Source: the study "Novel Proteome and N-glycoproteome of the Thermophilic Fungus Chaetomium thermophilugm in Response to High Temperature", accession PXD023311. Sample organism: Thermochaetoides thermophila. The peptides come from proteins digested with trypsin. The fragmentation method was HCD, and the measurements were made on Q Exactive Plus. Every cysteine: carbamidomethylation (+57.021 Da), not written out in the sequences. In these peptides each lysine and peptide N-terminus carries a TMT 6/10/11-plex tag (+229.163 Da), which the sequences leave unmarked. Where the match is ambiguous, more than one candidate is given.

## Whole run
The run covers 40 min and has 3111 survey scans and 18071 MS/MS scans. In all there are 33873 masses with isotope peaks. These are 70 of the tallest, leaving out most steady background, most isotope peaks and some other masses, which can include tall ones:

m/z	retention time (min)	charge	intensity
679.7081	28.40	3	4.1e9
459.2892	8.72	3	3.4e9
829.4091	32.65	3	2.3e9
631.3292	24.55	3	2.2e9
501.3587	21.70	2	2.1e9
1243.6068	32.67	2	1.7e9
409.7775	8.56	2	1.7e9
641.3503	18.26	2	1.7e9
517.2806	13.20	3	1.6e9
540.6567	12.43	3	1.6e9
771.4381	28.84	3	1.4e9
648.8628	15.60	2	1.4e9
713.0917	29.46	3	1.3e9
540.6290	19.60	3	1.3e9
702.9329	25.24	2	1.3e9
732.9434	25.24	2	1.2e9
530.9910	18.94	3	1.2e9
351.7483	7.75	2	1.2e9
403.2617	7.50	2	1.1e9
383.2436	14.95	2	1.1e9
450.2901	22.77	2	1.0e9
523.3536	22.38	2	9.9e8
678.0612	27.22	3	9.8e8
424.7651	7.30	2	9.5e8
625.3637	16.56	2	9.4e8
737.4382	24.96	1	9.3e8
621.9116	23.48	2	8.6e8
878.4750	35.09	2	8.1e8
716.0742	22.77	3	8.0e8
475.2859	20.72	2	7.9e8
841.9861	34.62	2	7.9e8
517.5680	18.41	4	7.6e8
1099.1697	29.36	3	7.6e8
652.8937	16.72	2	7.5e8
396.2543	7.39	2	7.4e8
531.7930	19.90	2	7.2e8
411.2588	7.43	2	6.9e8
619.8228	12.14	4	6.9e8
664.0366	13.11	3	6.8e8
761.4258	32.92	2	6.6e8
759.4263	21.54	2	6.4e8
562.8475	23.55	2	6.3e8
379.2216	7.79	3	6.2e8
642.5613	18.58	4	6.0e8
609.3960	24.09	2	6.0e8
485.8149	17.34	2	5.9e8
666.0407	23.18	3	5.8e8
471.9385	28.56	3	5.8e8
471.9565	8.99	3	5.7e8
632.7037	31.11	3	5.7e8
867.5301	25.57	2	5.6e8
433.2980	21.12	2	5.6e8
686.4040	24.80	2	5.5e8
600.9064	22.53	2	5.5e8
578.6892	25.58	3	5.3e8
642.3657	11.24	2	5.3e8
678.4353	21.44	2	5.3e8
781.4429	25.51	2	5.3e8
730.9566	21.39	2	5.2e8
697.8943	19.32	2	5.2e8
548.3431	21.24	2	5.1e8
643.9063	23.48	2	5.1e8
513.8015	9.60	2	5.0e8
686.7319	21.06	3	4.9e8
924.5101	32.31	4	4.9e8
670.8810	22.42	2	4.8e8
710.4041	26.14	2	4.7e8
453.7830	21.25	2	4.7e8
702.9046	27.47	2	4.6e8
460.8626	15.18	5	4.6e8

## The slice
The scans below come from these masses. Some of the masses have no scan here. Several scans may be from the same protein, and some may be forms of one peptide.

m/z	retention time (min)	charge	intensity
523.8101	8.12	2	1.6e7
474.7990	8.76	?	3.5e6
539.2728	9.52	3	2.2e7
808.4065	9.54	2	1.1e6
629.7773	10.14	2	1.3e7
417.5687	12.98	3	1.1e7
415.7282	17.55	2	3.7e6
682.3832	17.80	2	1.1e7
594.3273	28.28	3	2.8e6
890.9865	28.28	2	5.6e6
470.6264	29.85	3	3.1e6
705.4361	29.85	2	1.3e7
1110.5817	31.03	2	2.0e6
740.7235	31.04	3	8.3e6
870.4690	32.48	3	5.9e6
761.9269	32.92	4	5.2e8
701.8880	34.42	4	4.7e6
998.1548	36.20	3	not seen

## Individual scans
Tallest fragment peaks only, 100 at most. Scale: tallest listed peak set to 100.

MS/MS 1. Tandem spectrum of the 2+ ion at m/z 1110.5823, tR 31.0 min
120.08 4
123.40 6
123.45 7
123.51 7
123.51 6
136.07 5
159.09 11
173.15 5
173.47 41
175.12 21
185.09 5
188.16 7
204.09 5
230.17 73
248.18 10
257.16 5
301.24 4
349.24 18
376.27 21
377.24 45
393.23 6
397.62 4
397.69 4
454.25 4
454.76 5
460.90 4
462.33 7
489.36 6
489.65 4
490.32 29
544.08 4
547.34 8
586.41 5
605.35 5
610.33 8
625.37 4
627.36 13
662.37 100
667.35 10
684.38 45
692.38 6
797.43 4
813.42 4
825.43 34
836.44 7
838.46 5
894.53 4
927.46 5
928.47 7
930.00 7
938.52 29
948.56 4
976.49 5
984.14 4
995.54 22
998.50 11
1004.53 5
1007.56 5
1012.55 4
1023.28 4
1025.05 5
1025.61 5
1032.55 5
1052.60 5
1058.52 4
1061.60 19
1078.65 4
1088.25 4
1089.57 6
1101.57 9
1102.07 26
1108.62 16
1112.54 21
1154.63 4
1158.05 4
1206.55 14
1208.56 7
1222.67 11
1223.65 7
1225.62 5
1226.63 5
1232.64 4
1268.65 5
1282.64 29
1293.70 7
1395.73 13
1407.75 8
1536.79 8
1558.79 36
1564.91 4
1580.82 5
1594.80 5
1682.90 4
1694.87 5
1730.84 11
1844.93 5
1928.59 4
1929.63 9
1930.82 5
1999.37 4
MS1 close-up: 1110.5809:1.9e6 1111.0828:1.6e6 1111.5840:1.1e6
Best hit: FLGDYLGINANEGPGAQVR (confidence 99%)
Source protein: Myosin-1 (CTHT_0058670, G0SCX1, Chaetomium thermophilum)
Marked peaks:
- 175.12: y(1)
- 627.36: y(6)
- 684.38: y(7)
- 813.42: y(8)
- 927.46: y(9)
- 998.50: y(10)
- 1112.54: y(11)
- 1225.62: y(12)
- 1282.64: y(13)
- 1395.73: y(14)
- 1558.79: y(15)
- 1730.84: y(17)
- 377.24: b(1)
- 490.32: b(2)
- 547.34: b(3)
- 662.37: b(4)
- 825.43: b(5)
- 938.52: b(6)
- 995.54: b(7)
- 1108.62: b(8)
- 1222.67: b(9)
- 1293.70: b(10)
- 1407.75: b(11)
- 1536.79: b(12)
- 257.16: y(2)-NH3
- 610.33: y(6)-NH3
- 667.35: y(7)-NH3
- 349.24: a(1)
- 462.33: a(2)
- 797.43: a(5)
- 1101.57: parent-H2O++
- 1102.07: parent-NH3++
- 120.08: imm(F)
- 136.07: imm(Y)
- 230.17: tag ion
- 1226.63: y(12) M+1

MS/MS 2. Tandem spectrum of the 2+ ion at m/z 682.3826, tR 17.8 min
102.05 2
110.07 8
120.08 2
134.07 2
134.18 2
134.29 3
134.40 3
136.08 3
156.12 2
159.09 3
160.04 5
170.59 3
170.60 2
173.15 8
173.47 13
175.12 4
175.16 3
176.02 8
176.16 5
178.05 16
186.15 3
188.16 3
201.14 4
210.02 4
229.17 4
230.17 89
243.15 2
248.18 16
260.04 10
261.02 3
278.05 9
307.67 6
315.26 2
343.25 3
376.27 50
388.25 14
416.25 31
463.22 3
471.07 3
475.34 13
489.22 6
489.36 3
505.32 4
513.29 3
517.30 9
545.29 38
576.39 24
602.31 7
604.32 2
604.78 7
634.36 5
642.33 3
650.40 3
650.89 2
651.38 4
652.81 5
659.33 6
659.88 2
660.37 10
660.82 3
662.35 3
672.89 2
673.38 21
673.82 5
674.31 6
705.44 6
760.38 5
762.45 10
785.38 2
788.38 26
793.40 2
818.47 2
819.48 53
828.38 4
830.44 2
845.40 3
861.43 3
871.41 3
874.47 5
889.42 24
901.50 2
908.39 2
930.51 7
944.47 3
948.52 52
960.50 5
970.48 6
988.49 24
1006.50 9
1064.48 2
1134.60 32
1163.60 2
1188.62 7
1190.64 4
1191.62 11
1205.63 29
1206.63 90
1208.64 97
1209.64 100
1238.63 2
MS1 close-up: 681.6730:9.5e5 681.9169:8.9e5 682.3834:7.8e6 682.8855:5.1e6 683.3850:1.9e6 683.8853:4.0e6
Best hit: WEGGETVK (confidence 99%)
Source protein: Alpha-1,4 glucan phosphorylase (CTHT_0039120, G0S3W5, Chaetomium thermophilum)
Marked peaks:
- 376.27: y(1)
- 475.34: y(2)
- 576.39: y(3)
- 705.44: y(4)
- 762.45: y(5)
- 819.48: y(6)
- 948.52: y(7)
- 416.25: b(1)
- 545.29: b(2)
- 602.31: b(3)
- 659.33: b(4)
- 788.38: b(5)
- 889.42: b(6)
- 988.49: b(7)
- 930.51: y(7)-H2O
- 871.41: b(6)-H2O
- 970.48: b(7)-H2O
- 388.25: a(1)
- 517.30: a(2)
- 760.38: a(5)
- 861.43: a(6)
- 960.50: a(7)
- 673.38: parent-H2O++
- 102.05: imm(E)
- 159.09: imm(W)
- 230.17: tag ion

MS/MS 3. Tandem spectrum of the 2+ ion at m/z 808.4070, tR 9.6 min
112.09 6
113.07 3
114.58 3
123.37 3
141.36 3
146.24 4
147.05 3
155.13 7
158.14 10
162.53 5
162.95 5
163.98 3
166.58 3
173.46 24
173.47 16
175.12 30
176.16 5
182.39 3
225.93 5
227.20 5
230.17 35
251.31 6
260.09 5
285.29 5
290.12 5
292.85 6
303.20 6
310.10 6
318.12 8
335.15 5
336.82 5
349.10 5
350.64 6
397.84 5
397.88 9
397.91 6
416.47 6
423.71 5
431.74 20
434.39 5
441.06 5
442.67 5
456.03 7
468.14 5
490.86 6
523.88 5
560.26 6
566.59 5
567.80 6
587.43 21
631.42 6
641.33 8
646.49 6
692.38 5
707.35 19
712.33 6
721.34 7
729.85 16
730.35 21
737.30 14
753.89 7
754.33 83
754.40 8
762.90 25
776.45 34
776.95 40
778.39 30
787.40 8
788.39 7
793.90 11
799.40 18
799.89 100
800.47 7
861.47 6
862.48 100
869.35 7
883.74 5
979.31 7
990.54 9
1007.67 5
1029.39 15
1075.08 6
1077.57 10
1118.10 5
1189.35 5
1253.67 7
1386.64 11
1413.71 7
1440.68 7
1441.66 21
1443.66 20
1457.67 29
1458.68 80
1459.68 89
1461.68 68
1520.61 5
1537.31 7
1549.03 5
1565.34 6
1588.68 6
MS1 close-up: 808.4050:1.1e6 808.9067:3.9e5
Best hit: KCDQSGFCR (confidence 99%)
Source protein: alpha-glucosidase (CTHT_0064960, G0SG42, Chaetomium thermophilum)
Marked peaks:
- 175.12: y(1)
- 335.15: y(2)
- 754.33: y(6)
- 869.35: y(7)
- 1029.39: y(8)
- 587.43: b(1)
- 862.48: b(3)
- 990.54: b(4)
- 1077.57: b(5)
- 567.80: b(6)++
- 641.33: b(7)++
- 721.34: b(8)++
- 318.12: y(2)-NH3
- 737.30: y(6)-NH3
- 799.40: parent-H2O++
- 799.89: parent-NH3++
- 112.09: imm(R-NH3)
- 230.17: tag ion

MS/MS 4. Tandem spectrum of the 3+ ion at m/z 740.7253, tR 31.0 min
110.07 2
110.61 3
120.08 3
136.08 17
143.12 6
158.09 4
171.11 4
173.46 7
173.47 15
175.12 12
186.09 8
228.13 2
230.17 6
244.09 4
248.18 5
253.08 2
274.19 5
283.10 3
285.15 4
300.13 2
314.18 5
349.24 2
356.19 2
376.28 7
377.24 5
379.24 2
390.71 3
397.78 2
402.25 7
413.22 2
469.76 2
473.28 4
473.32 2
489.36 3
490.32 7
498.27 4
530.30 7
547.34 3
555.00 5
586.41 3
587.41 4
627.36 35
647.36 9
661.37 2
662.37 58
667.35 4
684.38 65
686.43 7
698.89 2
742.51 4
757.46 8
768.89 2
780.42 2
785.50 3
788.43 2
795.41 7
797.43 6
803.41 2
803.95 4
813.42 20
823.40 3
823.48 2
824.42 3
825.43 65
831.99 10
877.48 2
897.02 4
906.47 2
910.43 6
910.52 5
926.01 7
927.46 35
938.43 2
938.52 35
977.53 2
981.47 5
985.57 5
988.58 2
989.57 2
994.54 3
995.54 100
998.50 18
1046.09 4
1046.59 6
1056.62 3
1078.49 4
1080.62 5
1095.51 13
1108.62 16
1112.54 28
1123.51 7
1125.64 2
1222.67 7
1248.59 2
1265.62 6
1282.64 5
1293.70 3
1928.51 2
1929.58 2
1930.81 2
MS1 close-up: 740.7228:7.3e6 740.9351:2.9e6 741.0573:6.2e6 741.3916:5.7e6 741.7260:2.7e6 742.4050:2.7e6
Same neutral mass as scan 1, at another charge and at about the same time. The peaks in common include that scan's y(1), y(6), y(7), y(8), y(9), y(10), y(11) and y(13).
Best hit: FLGDYLGINANEGPGAQVR (confidence 99%)
Source protein: Myosin-1 (CTHT_0058670, G0SCX1, Chaetomium thermophilum)
Marked peaks:
- 175.12: y(1)
- 274.19: y(2)
- 402.25: y(3)
- 473.28: y(4)
- 530.30: y(5)
- 627.36: y(6)
- 314.18: y(6)++
- 684.38: y(7)
- 813.42: y(8)
- 927.46: y(9)
- 998.50: y(10)
- 1112.54: y(11)
- 1282.64: y(13)
- 377.24: b(1)
- 490.32: b(2)
- 547.34: b(3)
- 662.37: b(4)
- 825.43: b(5)
- 938.52: b(6)
- 995.54: b(7)
- 1108.62: b(8)
- 1222.67: b(9)
- 1293.70: b(10)
- 158.09: y(1)-NH3
- 667.35: y(7)-NH3
- 795.41: y(8)-H2O
- 910.43: y(9)-NH3
- 981.47: y(10)-NH3
- 1095.51: y(11)-NH3
- 1265.62: y(13)-NH3
- 977.53: b(7)-H2O
- 349.24: a(1)
- 797.43: a(5)
- 910.52: a(6)
- 1080.62: a(8)
- 143.12: int. LG-CO
- 171.11: int. LG
- 186.09: int. NA
- 228.13: int. IN
- 244.09: int. NE
- 285.15: int. GIN
- 300.13: int. NAN
- 356.19: int. GINA
- 120.08: imm(F)
- 136.08: imm(Y)
- 230.17: tag ion

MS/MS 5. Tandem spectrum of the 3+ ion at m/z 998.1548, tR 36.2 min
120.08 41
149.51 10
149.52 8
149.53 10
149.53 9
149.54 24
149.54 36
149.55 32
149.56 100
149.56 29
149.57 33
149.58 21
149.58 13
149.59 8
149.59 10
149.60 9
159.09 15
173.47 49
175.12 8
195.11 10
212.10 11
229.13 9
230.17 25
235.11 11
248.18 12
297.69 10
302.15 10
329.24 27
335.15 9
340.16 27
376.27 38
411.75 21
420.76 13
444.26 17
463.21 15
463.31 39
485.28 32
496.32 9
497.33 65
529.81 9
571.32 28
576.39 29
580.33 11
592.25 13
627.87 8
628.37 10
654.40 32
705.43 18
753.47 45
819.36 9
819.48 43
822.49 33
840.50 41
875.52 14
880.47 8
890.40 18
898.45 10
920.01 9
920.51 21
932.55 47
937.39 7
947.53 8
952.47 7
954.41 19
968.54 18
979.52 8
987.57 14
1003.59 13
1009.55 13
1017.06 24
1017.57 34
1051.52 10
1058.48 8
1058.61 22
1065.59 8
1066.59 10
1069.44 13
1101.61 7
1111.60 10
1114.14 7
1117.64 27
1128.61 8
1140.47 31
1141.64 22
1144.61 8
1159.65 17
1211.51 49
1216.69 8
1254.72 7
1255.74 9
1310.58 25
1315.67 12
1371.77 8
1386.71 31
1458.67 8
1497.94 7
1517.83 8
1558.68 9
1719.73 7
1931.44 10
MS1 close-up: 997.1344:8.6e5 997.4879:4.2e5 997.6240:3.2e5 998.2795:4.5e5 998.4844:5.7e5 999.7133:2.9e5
Best hit: DVPLVSFATICTFVAADNFTEQCR with an M+2 precursor (confidence 98%)
Source protein: Zn(2)-C6 fungal-type domain-containing protein (CTHT_0011190, G0S0T7, Chaetomium thermophilum)
Marked peaks:
- 175.12: y(1)
- 335.15: y(2)
- 463.21: y(3)
- 592.25: y(4)
- 954.41: y(7)
- 1069.44: y(8)
- 1140.47: y(9)
- 1211.51: y(10)
- 1310.58: y(11)
- 1558.68: y(13)
- 444.26: b(2)
- 654.40: b(4)
- 753.47: b(5)
- 840.50: b(6)
- 987.57: b(7)
- 1058.61: b(8)
- 1159.65: b(9)
- 937.39: y(7)-NH3
- 822.49: b(6)-H2O
- 1141.64: b(9)-H2O
- 1254.72: b(10)-H2O
- 120.08: imm(F)
- 230.17: tag ion
- 1255.74: b(10)-H2O M+1

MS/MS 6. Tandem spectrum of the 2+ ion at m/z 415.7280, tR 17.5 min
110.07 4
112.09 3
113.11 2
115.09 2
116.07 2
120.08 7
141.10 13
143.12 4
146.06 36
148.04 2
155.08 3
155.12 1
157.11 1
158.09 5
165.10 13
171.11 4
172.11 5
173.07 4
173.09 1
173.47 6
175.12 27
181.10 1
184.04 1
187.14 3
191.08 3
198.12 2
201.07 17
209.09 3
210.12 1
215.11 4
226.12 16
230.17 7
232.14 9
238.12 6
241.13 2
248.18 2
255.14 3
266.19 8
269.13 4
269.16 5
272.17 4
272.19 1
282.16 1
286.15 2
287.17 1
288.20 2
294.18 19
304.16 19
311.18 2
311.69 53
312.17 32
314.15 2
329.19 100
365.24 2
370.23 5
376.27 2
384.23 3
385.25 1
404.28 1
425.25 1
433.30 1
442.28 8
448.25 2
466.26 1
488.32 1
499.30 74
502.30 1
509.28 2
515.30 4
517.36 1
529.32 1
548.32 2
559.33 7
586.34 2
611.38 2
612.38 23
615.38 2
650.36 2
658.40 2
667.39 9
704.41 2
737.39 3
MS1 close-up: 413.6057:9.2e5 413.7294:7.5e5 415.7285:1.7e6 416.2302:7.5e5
Best hit: unassigned

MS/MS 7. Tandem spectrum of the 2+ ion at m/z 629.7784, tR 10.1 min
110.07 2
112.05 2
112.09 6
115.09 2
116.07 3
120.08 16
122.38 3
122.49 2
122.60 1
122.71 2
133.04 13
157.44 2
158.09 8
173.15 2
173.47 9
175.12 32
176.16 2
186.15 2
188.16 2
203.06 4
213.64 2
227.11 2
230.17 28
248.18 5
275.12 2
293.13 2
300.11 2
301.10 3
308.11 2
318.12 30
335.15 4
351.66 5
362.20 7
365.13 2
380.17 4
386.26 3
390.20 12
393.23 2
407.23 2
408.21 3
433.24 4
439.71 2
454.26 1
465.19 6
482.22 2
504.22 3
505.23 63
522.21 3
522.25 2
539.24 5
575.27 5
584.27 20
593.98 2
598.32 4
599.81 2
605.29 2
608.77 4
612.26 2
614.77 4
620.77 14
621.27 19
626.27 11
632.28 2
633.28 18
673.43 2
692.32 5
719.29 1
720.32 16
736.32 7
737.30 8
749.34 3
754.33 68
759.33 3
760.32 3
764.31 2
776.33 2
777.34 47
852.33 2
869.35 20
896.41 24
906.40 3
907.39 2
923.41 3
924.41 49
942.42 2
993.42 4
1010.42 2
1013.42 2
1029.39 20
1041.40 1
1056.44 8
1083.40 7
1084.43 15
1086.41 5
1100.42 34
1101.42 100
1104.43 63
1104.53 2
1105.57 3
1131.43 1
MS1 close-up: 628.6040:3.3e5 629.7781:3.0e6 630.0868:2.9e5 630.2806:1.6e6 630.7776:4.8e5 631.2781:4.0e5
Against scan 3, the neutral mass is about 357.26 Da lighter. Recurring here: scan 3's y(1), y(2), y(6) and y(7). Shifted by that mass: scan 3's b(3) to 505.23 (b(2) here), b(4) to 633.28 (b(3) here), b(5) to 720.32 (b(4) here).
Best hit: CDQSGFCR (confidence 99%)
Source protein: alpha-glucosidase (CTHT_0064960, G0SG42, Chaetomium thermophilum)
Marked peaks:
- 175.12: y(1)
- 335.15: y(2)
- 482.22: y(3)
- 539.24: y(4)
- 626.27: y(5)
- 754.33: y(6)
- 869.35: y(7)
- 390.20: b(1)
- 505.23: b(2)
- 633.28: b(3)
- 720.32: b(4)
- 777.34: b(5)
- 924.41: b(6)
- 158.09: y(1)-NH3
- 318.12: y(2)-NH3
- 465.19: y(3)-NH3
- 522.21: y(4)-NH3
- 736.32: y(6)-H2O
- 737.30: y(6)-NH3
- 852.33: y(7)-NH3
- 759.33: b(5)-H2O
- 760.32: b(5)-NH3
- 906.40: b(6)-H2O
- 907.39: b(6)-NH3
- 362.20: a(1)
- 605.29: a(3)
- 692.32: a(4)
- 749.34: a(5)
- 896.41: a(6)
- 620.77: parent-H2O++
- 621.27: parent-NH3++
- 308.11: int. FC
- 365.13: int. GFC
- 112.09: imm(R-NH3)
- 120.08: imm(F)
- 133.04: imm(C(cam))
- 230.17: tag ion

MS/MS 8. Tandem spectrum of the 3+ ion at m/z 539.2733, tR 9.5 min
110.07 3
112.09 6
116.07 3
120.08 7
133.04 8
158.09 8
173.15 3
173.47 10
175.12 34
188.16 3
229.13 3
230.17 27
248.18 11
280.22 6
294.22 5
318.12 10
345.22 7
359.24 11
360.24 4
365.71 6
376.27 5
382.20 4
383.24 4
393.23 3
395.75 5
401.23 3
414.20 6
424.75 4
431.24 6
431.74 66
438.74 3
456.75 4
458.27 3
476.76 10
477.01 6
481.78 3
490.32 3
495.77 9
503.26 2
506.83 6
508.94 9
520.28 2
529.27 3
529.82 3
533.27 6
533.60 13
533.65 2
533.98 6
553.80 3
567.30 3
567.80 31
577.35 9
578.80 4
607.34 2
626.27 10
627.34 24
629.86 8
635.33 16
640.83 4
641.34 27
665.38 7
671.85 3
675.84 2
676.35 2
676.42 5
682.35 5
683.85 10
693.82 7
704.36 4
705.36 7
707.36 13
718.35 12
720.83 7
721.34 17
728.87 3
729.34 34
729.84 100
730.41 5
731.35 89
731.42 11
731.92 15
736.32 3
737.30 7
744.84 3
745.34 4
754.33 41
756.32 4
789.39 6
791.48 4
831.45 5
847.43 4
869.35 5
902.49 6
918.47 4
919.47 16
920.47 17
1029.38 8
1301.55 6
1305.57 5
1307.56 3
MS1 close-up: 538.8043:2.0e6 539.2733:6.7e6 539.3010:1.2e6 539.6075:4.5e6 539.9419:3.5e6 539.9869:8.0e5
Same neutral mass as scan 3, at another charge and at about the same time. Recurring here: that scan's b(6)++, b(7)++, y(1), y(6), y(7) and y(8).
Best hit: KCDQSGFCR (confidence 99%)
Source protein: alpha-glucosidase (CTHT_0064960, G0SG42, Chaetomium thermophilum)
Marked peaks:
- 175.12: y(1)
- 626.27: y(5)
- 754.33: y(6)
- 869.35: y(7)
- 1029.38: y(8)
- 294.22: b(1)++
- 431.74: b(3)++
- 495.77: b(4)++
- 567.80: b(6)++
- 641.34: b(7)++
- 158.09: y(1)-NH3
- 318.12: y(2)-NH3
- 736.32: y(6)-H2O
- 737.30: y(6)-NH3
- 533.27: parent-H2O+++
- 533.60: parent-NH3+++
- 112.09: imm(R-NH3)
- 120.08: imm(F)
- 133.04: imm(C(cam))
- 230.17: tag ion
Probably mixed in: YGGQPVAR, 2+, precursor 538.80. Ions: y(3) 345.22, b(4) 635.33, b(6) 831.45, b(7) 902.49

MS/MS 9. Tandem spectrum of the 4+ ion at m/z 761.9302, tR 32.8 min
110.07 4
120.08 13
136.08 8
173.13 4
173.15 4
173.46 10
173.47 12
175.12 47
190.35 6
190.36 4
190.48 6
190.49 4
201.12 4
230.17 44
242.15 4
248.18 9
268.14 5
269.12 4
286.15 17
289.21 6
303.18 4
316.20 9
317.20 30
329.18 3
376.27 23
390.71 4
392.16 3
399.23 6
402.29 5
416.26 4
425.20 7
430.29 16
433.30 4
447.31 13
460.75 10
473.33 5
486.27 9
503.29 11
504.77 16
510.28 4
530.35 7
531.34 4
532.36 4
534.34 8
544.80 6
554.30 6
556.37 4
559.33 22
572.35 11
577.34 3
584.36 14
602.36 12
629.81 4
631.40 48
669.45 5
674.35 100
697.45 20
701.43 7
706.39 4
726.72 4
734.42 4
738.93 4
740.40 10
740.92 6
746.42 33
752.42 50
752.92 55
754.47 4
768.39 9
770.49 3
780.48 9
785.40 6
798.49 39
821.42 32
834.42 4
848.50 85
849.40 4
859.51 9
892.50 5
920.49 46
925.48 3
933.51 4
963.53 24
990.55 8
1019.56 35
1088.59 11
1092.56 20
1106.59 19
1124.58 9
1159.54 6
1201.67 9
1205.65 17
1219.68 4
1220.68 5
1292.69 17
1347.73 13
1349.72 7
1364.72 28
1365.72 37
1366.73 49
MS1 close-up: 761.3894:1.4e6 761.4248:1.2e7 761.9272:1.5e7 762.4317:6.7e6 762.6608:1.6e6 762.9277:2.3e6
Best hit: no reliable match
Several fragments fit a peptide of similar m/z: SLEDFVVSLQR, 2+, precursor 761.43. Ions: y(1) 175.12, y(2) 303.18, y(3) 416.26, b(2) 430.29, y(4) 503.29, b(3) 559.33, y(5) 602.36, b(4) 674.35, y(6) 701.43, b(5) 821.42, y(7) 848.50, b(6) 920.49, y(8) 963.53, b(7) 1019.56, y(9) 1092.56, b(8) 1106.59, y(10) 1205.65, b(9) 1219.68

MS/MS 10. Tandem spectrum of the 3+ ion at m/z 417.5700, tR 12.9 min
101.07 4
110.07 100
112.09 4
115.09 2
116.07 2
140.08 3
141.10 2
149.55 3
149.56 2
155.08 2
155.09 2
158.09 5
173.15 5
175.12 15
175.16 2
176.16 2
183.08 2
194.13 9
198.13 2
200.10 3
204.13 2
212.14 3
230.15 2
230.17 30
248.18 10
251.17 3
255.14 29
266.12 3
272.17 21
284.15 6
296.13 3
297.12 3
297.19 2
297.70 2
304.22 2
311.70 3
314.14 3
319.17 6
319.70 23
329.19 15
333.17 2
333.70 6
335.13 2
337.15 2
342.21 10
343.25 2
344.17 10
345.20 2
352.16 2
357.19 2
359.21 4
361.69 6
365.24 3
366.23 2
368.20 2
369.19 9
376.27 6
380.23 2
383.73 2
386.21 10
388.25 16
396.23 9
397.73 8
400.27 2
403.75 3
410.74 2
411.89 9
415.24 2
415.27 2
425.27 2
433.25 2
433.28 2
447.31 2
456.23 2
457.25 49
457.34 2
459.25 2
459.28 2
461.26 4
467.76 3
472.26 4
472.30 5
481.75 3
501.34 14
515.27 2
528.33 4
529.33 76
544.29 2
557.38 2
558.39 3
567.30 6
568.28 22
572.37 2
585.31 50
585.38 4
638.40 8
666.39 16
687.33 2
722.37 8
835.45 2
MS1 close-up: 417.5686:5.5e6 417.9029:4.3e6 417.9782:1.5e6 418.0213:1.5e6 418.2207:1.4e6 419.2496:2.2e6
Best hit: WLHQANPR (confidence 99%)
Source protein: Alpha-1,4 glucan phosphorylase (CTHT_0039120, G0S3W5, Chaetomium thermophilum)
Marked peaks:
- 175.12: y(1)
- 272.17: y(2)
- 386.21: y(3)
- 457.25: y(4)
- 585.31: y(5)
- 722.37: y(6)
- 361.69: y(6)++
- 835.45: y(7)
- 529.33: b(2)
- 666.39: b(3)
- 333.70: b(3)++
- 397.73: b(4)++
- 433.25: b(5)++
- 158.09: y(1)-NH3
- 255.14: y(2)-NH3
- 368.20: y(3)-H2O
- 369.19: y(3)-NH3
- 568.28: y(5)-NH3
- 481.75: b(6)-NH3++
- 388.25: a(1)
- 501.34: a(2)
- 638.40: a(3)
- 411.89: parent-NH3+++
- 200.10: int. QA
- 266.12: int. HQ
- 314.14: int. QAN
- 101.07: imm(Q)
- 110.07: imm(H)
- 112.09: imm(R-NH3)
- 230.17: tag ion

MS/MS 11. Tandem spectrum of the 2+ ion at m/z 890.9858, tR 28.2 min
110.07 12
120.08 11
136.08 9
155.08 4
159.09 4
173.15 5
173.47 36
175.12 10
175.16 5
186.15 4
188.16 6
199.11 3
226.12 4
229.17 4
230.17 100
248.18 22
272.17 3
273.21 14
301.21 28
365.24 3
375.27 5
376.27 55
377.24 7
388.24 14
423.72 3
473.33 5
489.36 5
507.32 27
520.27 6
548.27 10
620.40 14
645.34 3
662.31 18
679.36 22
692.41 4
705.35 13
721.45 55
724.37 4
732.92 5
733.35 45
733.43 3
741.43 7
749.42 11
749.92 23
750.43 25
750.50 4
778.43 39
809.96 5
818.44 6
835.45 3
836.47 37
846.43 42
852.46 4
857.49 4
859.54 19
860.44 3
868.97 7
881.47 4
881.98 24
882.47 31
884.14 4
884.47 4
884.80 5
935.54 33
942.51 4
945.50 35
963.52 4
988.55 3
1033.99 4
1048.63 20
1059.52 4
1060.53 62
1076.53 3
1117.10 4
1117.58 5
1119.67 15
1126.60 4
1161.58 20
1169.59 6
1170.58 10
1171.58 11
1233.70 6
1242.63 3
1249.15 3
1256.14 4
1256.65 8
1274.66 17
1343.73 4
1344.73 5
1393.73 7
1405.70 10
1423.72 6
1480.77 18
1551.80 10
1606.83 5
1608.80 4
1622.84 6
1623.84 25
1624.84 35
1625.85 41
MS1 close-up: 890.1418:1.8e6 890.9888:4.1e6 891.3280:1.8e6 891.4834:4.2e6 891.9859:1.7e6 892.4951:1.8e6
Best hit: ASCNALVDTLMK (confidence 99%)
Source protein: Myosin-1 (CTHT_0058670, G0SCX1, Chaetomium thermophilum)
Marked peaks:
- 376.27: y(1)
- 507.32: y(2)
- 620.40: y(3)
- 721.45: y(4)
- 836.47: y(5)
- 935.54: y(6)
- 1048.63: y(7)
- 1119.67: y(8)
- 1233.70: y(9)
- 1393.73: y(10)
- 1480.77: y(11)
- 301.21: b(1)
- 388.24: b(2)
- 548.27: b(3)
- 662.31: b(4)
- 733.35: b(5)
- 846.43: b(6)
- 945.50: b(7)
- 1060.53: b(8)
- 1161.58: b(9)
- 1274.66: b(10)
- 1405.70: b(11)
- 1256.65: b(10)-H2O
- 273.21: a(1)
- 520.27: a(3)
- 705.35: a(5)
- 818.44: a(6)
- 881.98: parent-H2O++
- 882.47: parent-NH3++
- 230.17: tag ion

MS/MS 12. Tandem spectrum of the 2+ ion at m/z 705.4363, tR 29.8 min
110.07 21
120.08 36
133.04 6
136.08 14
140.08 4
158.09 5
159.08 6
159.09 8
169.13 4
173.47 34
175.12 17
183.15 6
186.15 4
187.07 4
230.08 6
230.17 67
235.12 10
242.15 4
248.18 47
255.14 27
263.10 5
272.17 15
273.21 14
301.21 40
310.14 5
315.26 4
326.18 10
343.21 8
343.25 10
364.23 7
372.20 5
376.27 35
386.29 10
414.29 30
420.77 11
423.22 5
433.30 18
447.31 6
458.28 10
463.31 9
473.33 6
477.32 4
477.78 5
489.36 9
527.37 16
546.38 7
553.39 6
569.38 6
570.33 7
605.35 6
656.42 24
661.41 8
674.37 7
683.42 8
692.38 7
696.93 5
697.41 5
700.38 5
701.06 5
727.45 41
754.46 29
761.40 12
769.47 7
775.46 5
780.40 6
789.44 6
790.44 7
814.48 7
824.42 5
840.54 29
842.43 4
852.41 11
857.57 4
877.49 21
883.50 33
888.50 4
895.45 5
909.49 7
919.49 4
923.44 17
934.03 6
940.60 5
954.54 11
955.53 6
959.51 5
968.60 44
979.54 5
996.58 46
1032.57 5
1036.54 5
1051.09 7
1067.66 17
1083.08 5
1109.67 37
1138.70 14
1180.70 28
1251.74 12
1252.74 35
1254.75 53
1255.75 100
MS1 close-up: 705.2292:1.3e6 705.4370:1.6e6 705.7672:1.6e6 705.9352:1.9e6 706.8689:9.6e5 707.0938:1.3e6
Best hit: AILEALQVAPR (confidence 99%)
Source protein: Protein arginine N-methyltransferase (CTHT_0005770, G0RY83, Chaetomium thermophilum)
Marked peaks:
- 175.12: y(1)
- 272.17: y(2)
- 343.21: y(3)
- 570.33: y(5)
- 683.42: y(6)
- 754.46: y(7)
- 883.50: y(8)
- 996.58: y(9)
- 1109.67: y(10)
- 301.21: b(1)
- 414.29: b(2)
- 527.37: b(3)
- 656.42: b(4)
- 727.45: b(5)
- 840.54: b(6)
- 968.60: b(7)
- 1067.66: b(8)
- 1138.70: b(9)
- 158.09: y(1)-NH3
- 255.14: y(2)-NH3
- 326.18: y(3)-NH3
- 273.21: a(1)
- 386.29: a(2)
- 940.60: a(7)
- 696.93: parent-NH3++
- 230.17: tag ion

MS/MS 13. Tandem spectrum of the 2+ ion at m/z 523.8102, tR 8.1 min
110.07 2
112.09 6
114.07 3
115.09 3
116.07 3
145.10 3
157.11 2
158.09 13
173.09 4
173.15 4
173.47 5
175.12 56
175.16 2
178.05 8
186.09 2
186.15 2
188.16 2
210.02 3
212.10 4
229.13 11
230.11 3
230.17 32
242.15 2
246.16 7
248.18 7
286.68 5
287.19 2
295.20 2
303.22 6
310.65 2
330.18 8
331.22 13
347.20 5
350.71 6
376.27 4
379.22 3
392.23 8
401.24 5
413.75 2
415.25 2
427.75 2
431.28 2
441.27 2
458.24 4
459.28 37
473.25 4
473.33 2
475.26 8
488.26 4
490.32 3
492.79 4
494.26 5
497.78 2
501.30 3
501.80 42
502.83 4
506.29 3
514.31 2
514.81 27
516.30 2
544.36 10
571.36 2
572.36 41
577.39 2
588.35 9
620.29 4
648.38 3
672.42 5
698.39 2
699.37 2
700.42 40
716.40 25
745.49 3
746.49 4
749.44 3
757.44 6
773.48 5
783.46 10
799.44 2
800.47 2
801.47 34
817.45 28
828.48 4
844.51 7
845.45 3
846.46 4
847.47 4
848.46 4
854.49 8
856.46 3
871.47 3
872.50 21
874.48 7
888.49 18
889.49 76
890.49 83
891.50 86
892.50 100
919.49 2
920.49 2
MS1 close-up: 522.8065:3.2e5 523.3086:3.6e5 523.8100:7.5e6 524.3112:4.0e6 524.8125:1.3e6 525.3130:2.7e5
Best hit: TQIQTAR (confidence 99%)
Source protein: Ribosomal protein s13-like protein (CTHT_0029240, G0S836, Chaetomium thermophilum)
Marked peaks:
- 175.12: y(1)
- 246.16: y(2)
- 347.20: y(3)
- 475.26: y(4)
- 588.35: y(5)
- 716.40: y(6)
- 331.22: b(1)
- 459.28: b(2)
- 572.36: b(3)
- 700.42: b(4)
- 801.47: b(5)
- 872.50: b(6)
- 157.11: y(1)-H2O
- 158.09: y(1)-NH3
- 229.13: y(2)-NH3
- 330.18: y(3)-NH3
- 458.24: y(4)-NH3
- 698.39: y(6)-H2O
- 699.37: y(6)-NH3
- 441.27: b(2)-H2O
- 783.46: b(5)-H2O
- 854.49: b(6)-H2O
- 303.22: a(1)
- 431.28: a(2)
- 544.36: a(3)
- 672.42: a(4)
- 514.81: parent-H2O++
- 112.09: imm(R-NH3)
- 230.17: tag ion

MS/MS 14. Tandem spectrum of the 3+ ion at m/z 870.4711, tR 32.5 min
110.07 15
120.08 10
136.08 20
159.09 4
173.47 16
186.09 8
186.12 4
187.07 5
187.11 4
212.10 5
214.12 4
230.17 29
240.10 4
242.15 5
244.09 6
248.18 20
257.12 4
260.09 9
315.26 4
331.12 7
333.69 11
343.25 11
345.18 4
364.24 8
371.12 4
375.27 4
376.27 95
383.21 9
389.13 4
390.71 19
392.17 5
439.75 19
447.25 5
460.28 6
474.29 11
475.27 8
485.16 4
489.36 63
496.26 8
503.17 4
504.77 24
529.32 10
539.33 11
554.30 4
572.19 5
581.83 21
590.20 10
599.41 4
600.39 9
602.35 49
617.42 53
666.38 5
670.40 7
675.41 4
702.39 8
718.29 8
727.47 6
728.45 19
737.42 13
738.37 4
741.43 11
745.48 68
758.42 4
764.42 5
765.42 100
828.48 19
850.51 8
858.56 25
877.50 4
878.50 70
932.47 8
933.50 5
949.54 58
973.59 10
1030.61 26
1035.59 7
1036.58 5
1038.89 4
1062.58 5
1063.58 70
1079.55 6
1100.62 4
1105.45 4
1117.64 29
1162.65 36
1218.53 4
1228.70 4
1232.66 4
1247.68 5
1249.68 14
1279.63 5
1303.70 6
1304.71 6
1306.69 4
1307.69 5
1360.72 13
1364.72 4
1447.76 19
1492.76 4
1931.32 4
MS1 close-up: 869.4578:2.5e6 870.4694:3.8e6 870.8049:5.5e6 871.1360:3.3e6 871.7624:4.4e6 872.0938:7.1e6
Best hit: IMQYIANVSGGESGDIQQIK (confidence 99%)
Source protein: Myosin-1 (CTHT_0058670, G0SCX1, Chaetomium thermophilum)
Marked peaks:
- 376.27: y(1)
- 489.36: y(2)
- 617.42: y(3)
- 745.48: y(4)
- 858.56: y(5)
- 973.59: y(6)
- 1030.61: y(7)
- 1117.64: y(8)
- 1303.70: y(10)
- 1360.72: y(11)
- 1447.76: y(12)
- 343.25: b(1)
- 474.29: b(2)
- 602.35: b(3)
- 765.42: b(4)
- 878.50: b(5)
- 949.54: b(6)
- 1063.58: b(7)
- 1162.65: b(8)
- 1249.68: b(9)
- 1306.69: b(10)
- 1492.76: b(12)
- 599.41: y(3)-H2O
- 600.39: y(3)-NH3
- 727.47: y(4)-H2O
- 728.45: y(4)-NH3
- 1100.62: y(8)-NH3
- 1232.66: b(9)-NH3
- 315.26: a(1)
- 737.42: a(4)
- 850.51: a(5)
- 186.09: int. AN
- 186.12: int. NV-CO
- 187.07: int. GE
- 187.11: int. VS
- 214.12: int. NV
- 242.15: int. IQ
- 244.09: int. GGE
- 257.12: int. QQ
- 260.09: int. SGD
- 331.12: int. SGGE
- 389.13: int. ESGD
- 136.08: imm(Y)
- 230.17: tag ion
- 1304.71: y(10) M+1
- 1307.69: b(10) M+1

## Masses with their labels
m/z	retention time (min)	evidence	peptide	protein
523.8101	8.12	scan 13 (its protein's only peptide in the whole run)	TQIQTAR	Ribosomal protein s13-like protein (G0S836) (rests on one peptide)
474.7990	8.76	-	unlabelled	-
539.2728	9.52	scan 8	KCDQSGFCR	alpha-glucosidase (G0SG42)
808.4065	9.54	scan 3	KCDQSGFCR	alpha-glucosidase (G0SG42)
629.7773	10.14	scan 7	CDQSGFCR	alpha-glucosidase (G0SG42)
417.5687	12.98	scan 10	WLHQANPR	Alpha-1,4 glucan phosphorylase (G0S3W5)
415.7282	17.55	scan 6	unlabelled	-
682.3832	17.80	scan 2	WEGGETVK	Alpha-1,4 glucan phosphorylase (G0S3W5)
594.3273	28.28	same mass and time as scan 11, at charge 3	ASCNALVDTLMK	Myosin-1 (G0SCX1)
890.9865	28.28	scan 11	ASCNALVDTLMK	Myosin-1 (G0SCX1)
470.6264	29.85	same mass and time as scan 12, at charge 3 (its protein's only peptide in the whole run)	AILEALQVAPR	Protein arginine N-methyltransferase (G0RY83) (rests on one peptide)
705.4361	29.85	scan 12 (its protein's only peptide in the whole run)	AILEALQVAPR	Protein arginine N-methyltransferase (G0RY83) (rests on one peptide)
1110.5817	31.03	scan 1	FLGDYLGINANEGPGAQVR	Myosin-1 (G0SCX1)
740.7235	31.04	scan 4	FLGDYLGINANEGPGAQVR	Myosin-1 (G0SCX1)
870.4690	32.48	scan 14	IMQYIANVSGGESGDIQQIK	Myosin-1 (G0SCX1)
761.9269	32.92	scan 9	unlabelled	-
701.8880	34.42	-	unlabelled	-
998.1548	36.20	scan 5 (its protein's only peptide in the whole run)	DVPLVSFATICTFVAADNFTEQCR with an M+2 precursor	Zn(2)-C6 fungal-type domain-containing protein (G0S0T7) (rests on one peptide)

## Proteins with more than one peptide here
- Scans 1, 4, 11 and 14: 3 peptides of Myosin-1 (CTHT_0058670, G0SCX1, Chaetomium thermophilum). These scans cover residues 148-167, 587-598 and 785-803 of its 1214 residues.
- Scans 2 and 10: 2 peptides of Alpha-1,4 glucan phosphorylase (CTHT_0039120, G0S3W5, Chaetomium thermophilum). These scans cover residues 270-277 and 540-547 of its 885 residues.
- Scans 3, 7 and 8: 2 peptides of alpha-glucosidase (CTHT_0064960, G0SG42, Chaetomium thermophilum). These scans cover residues 38-46 of its 977 residues.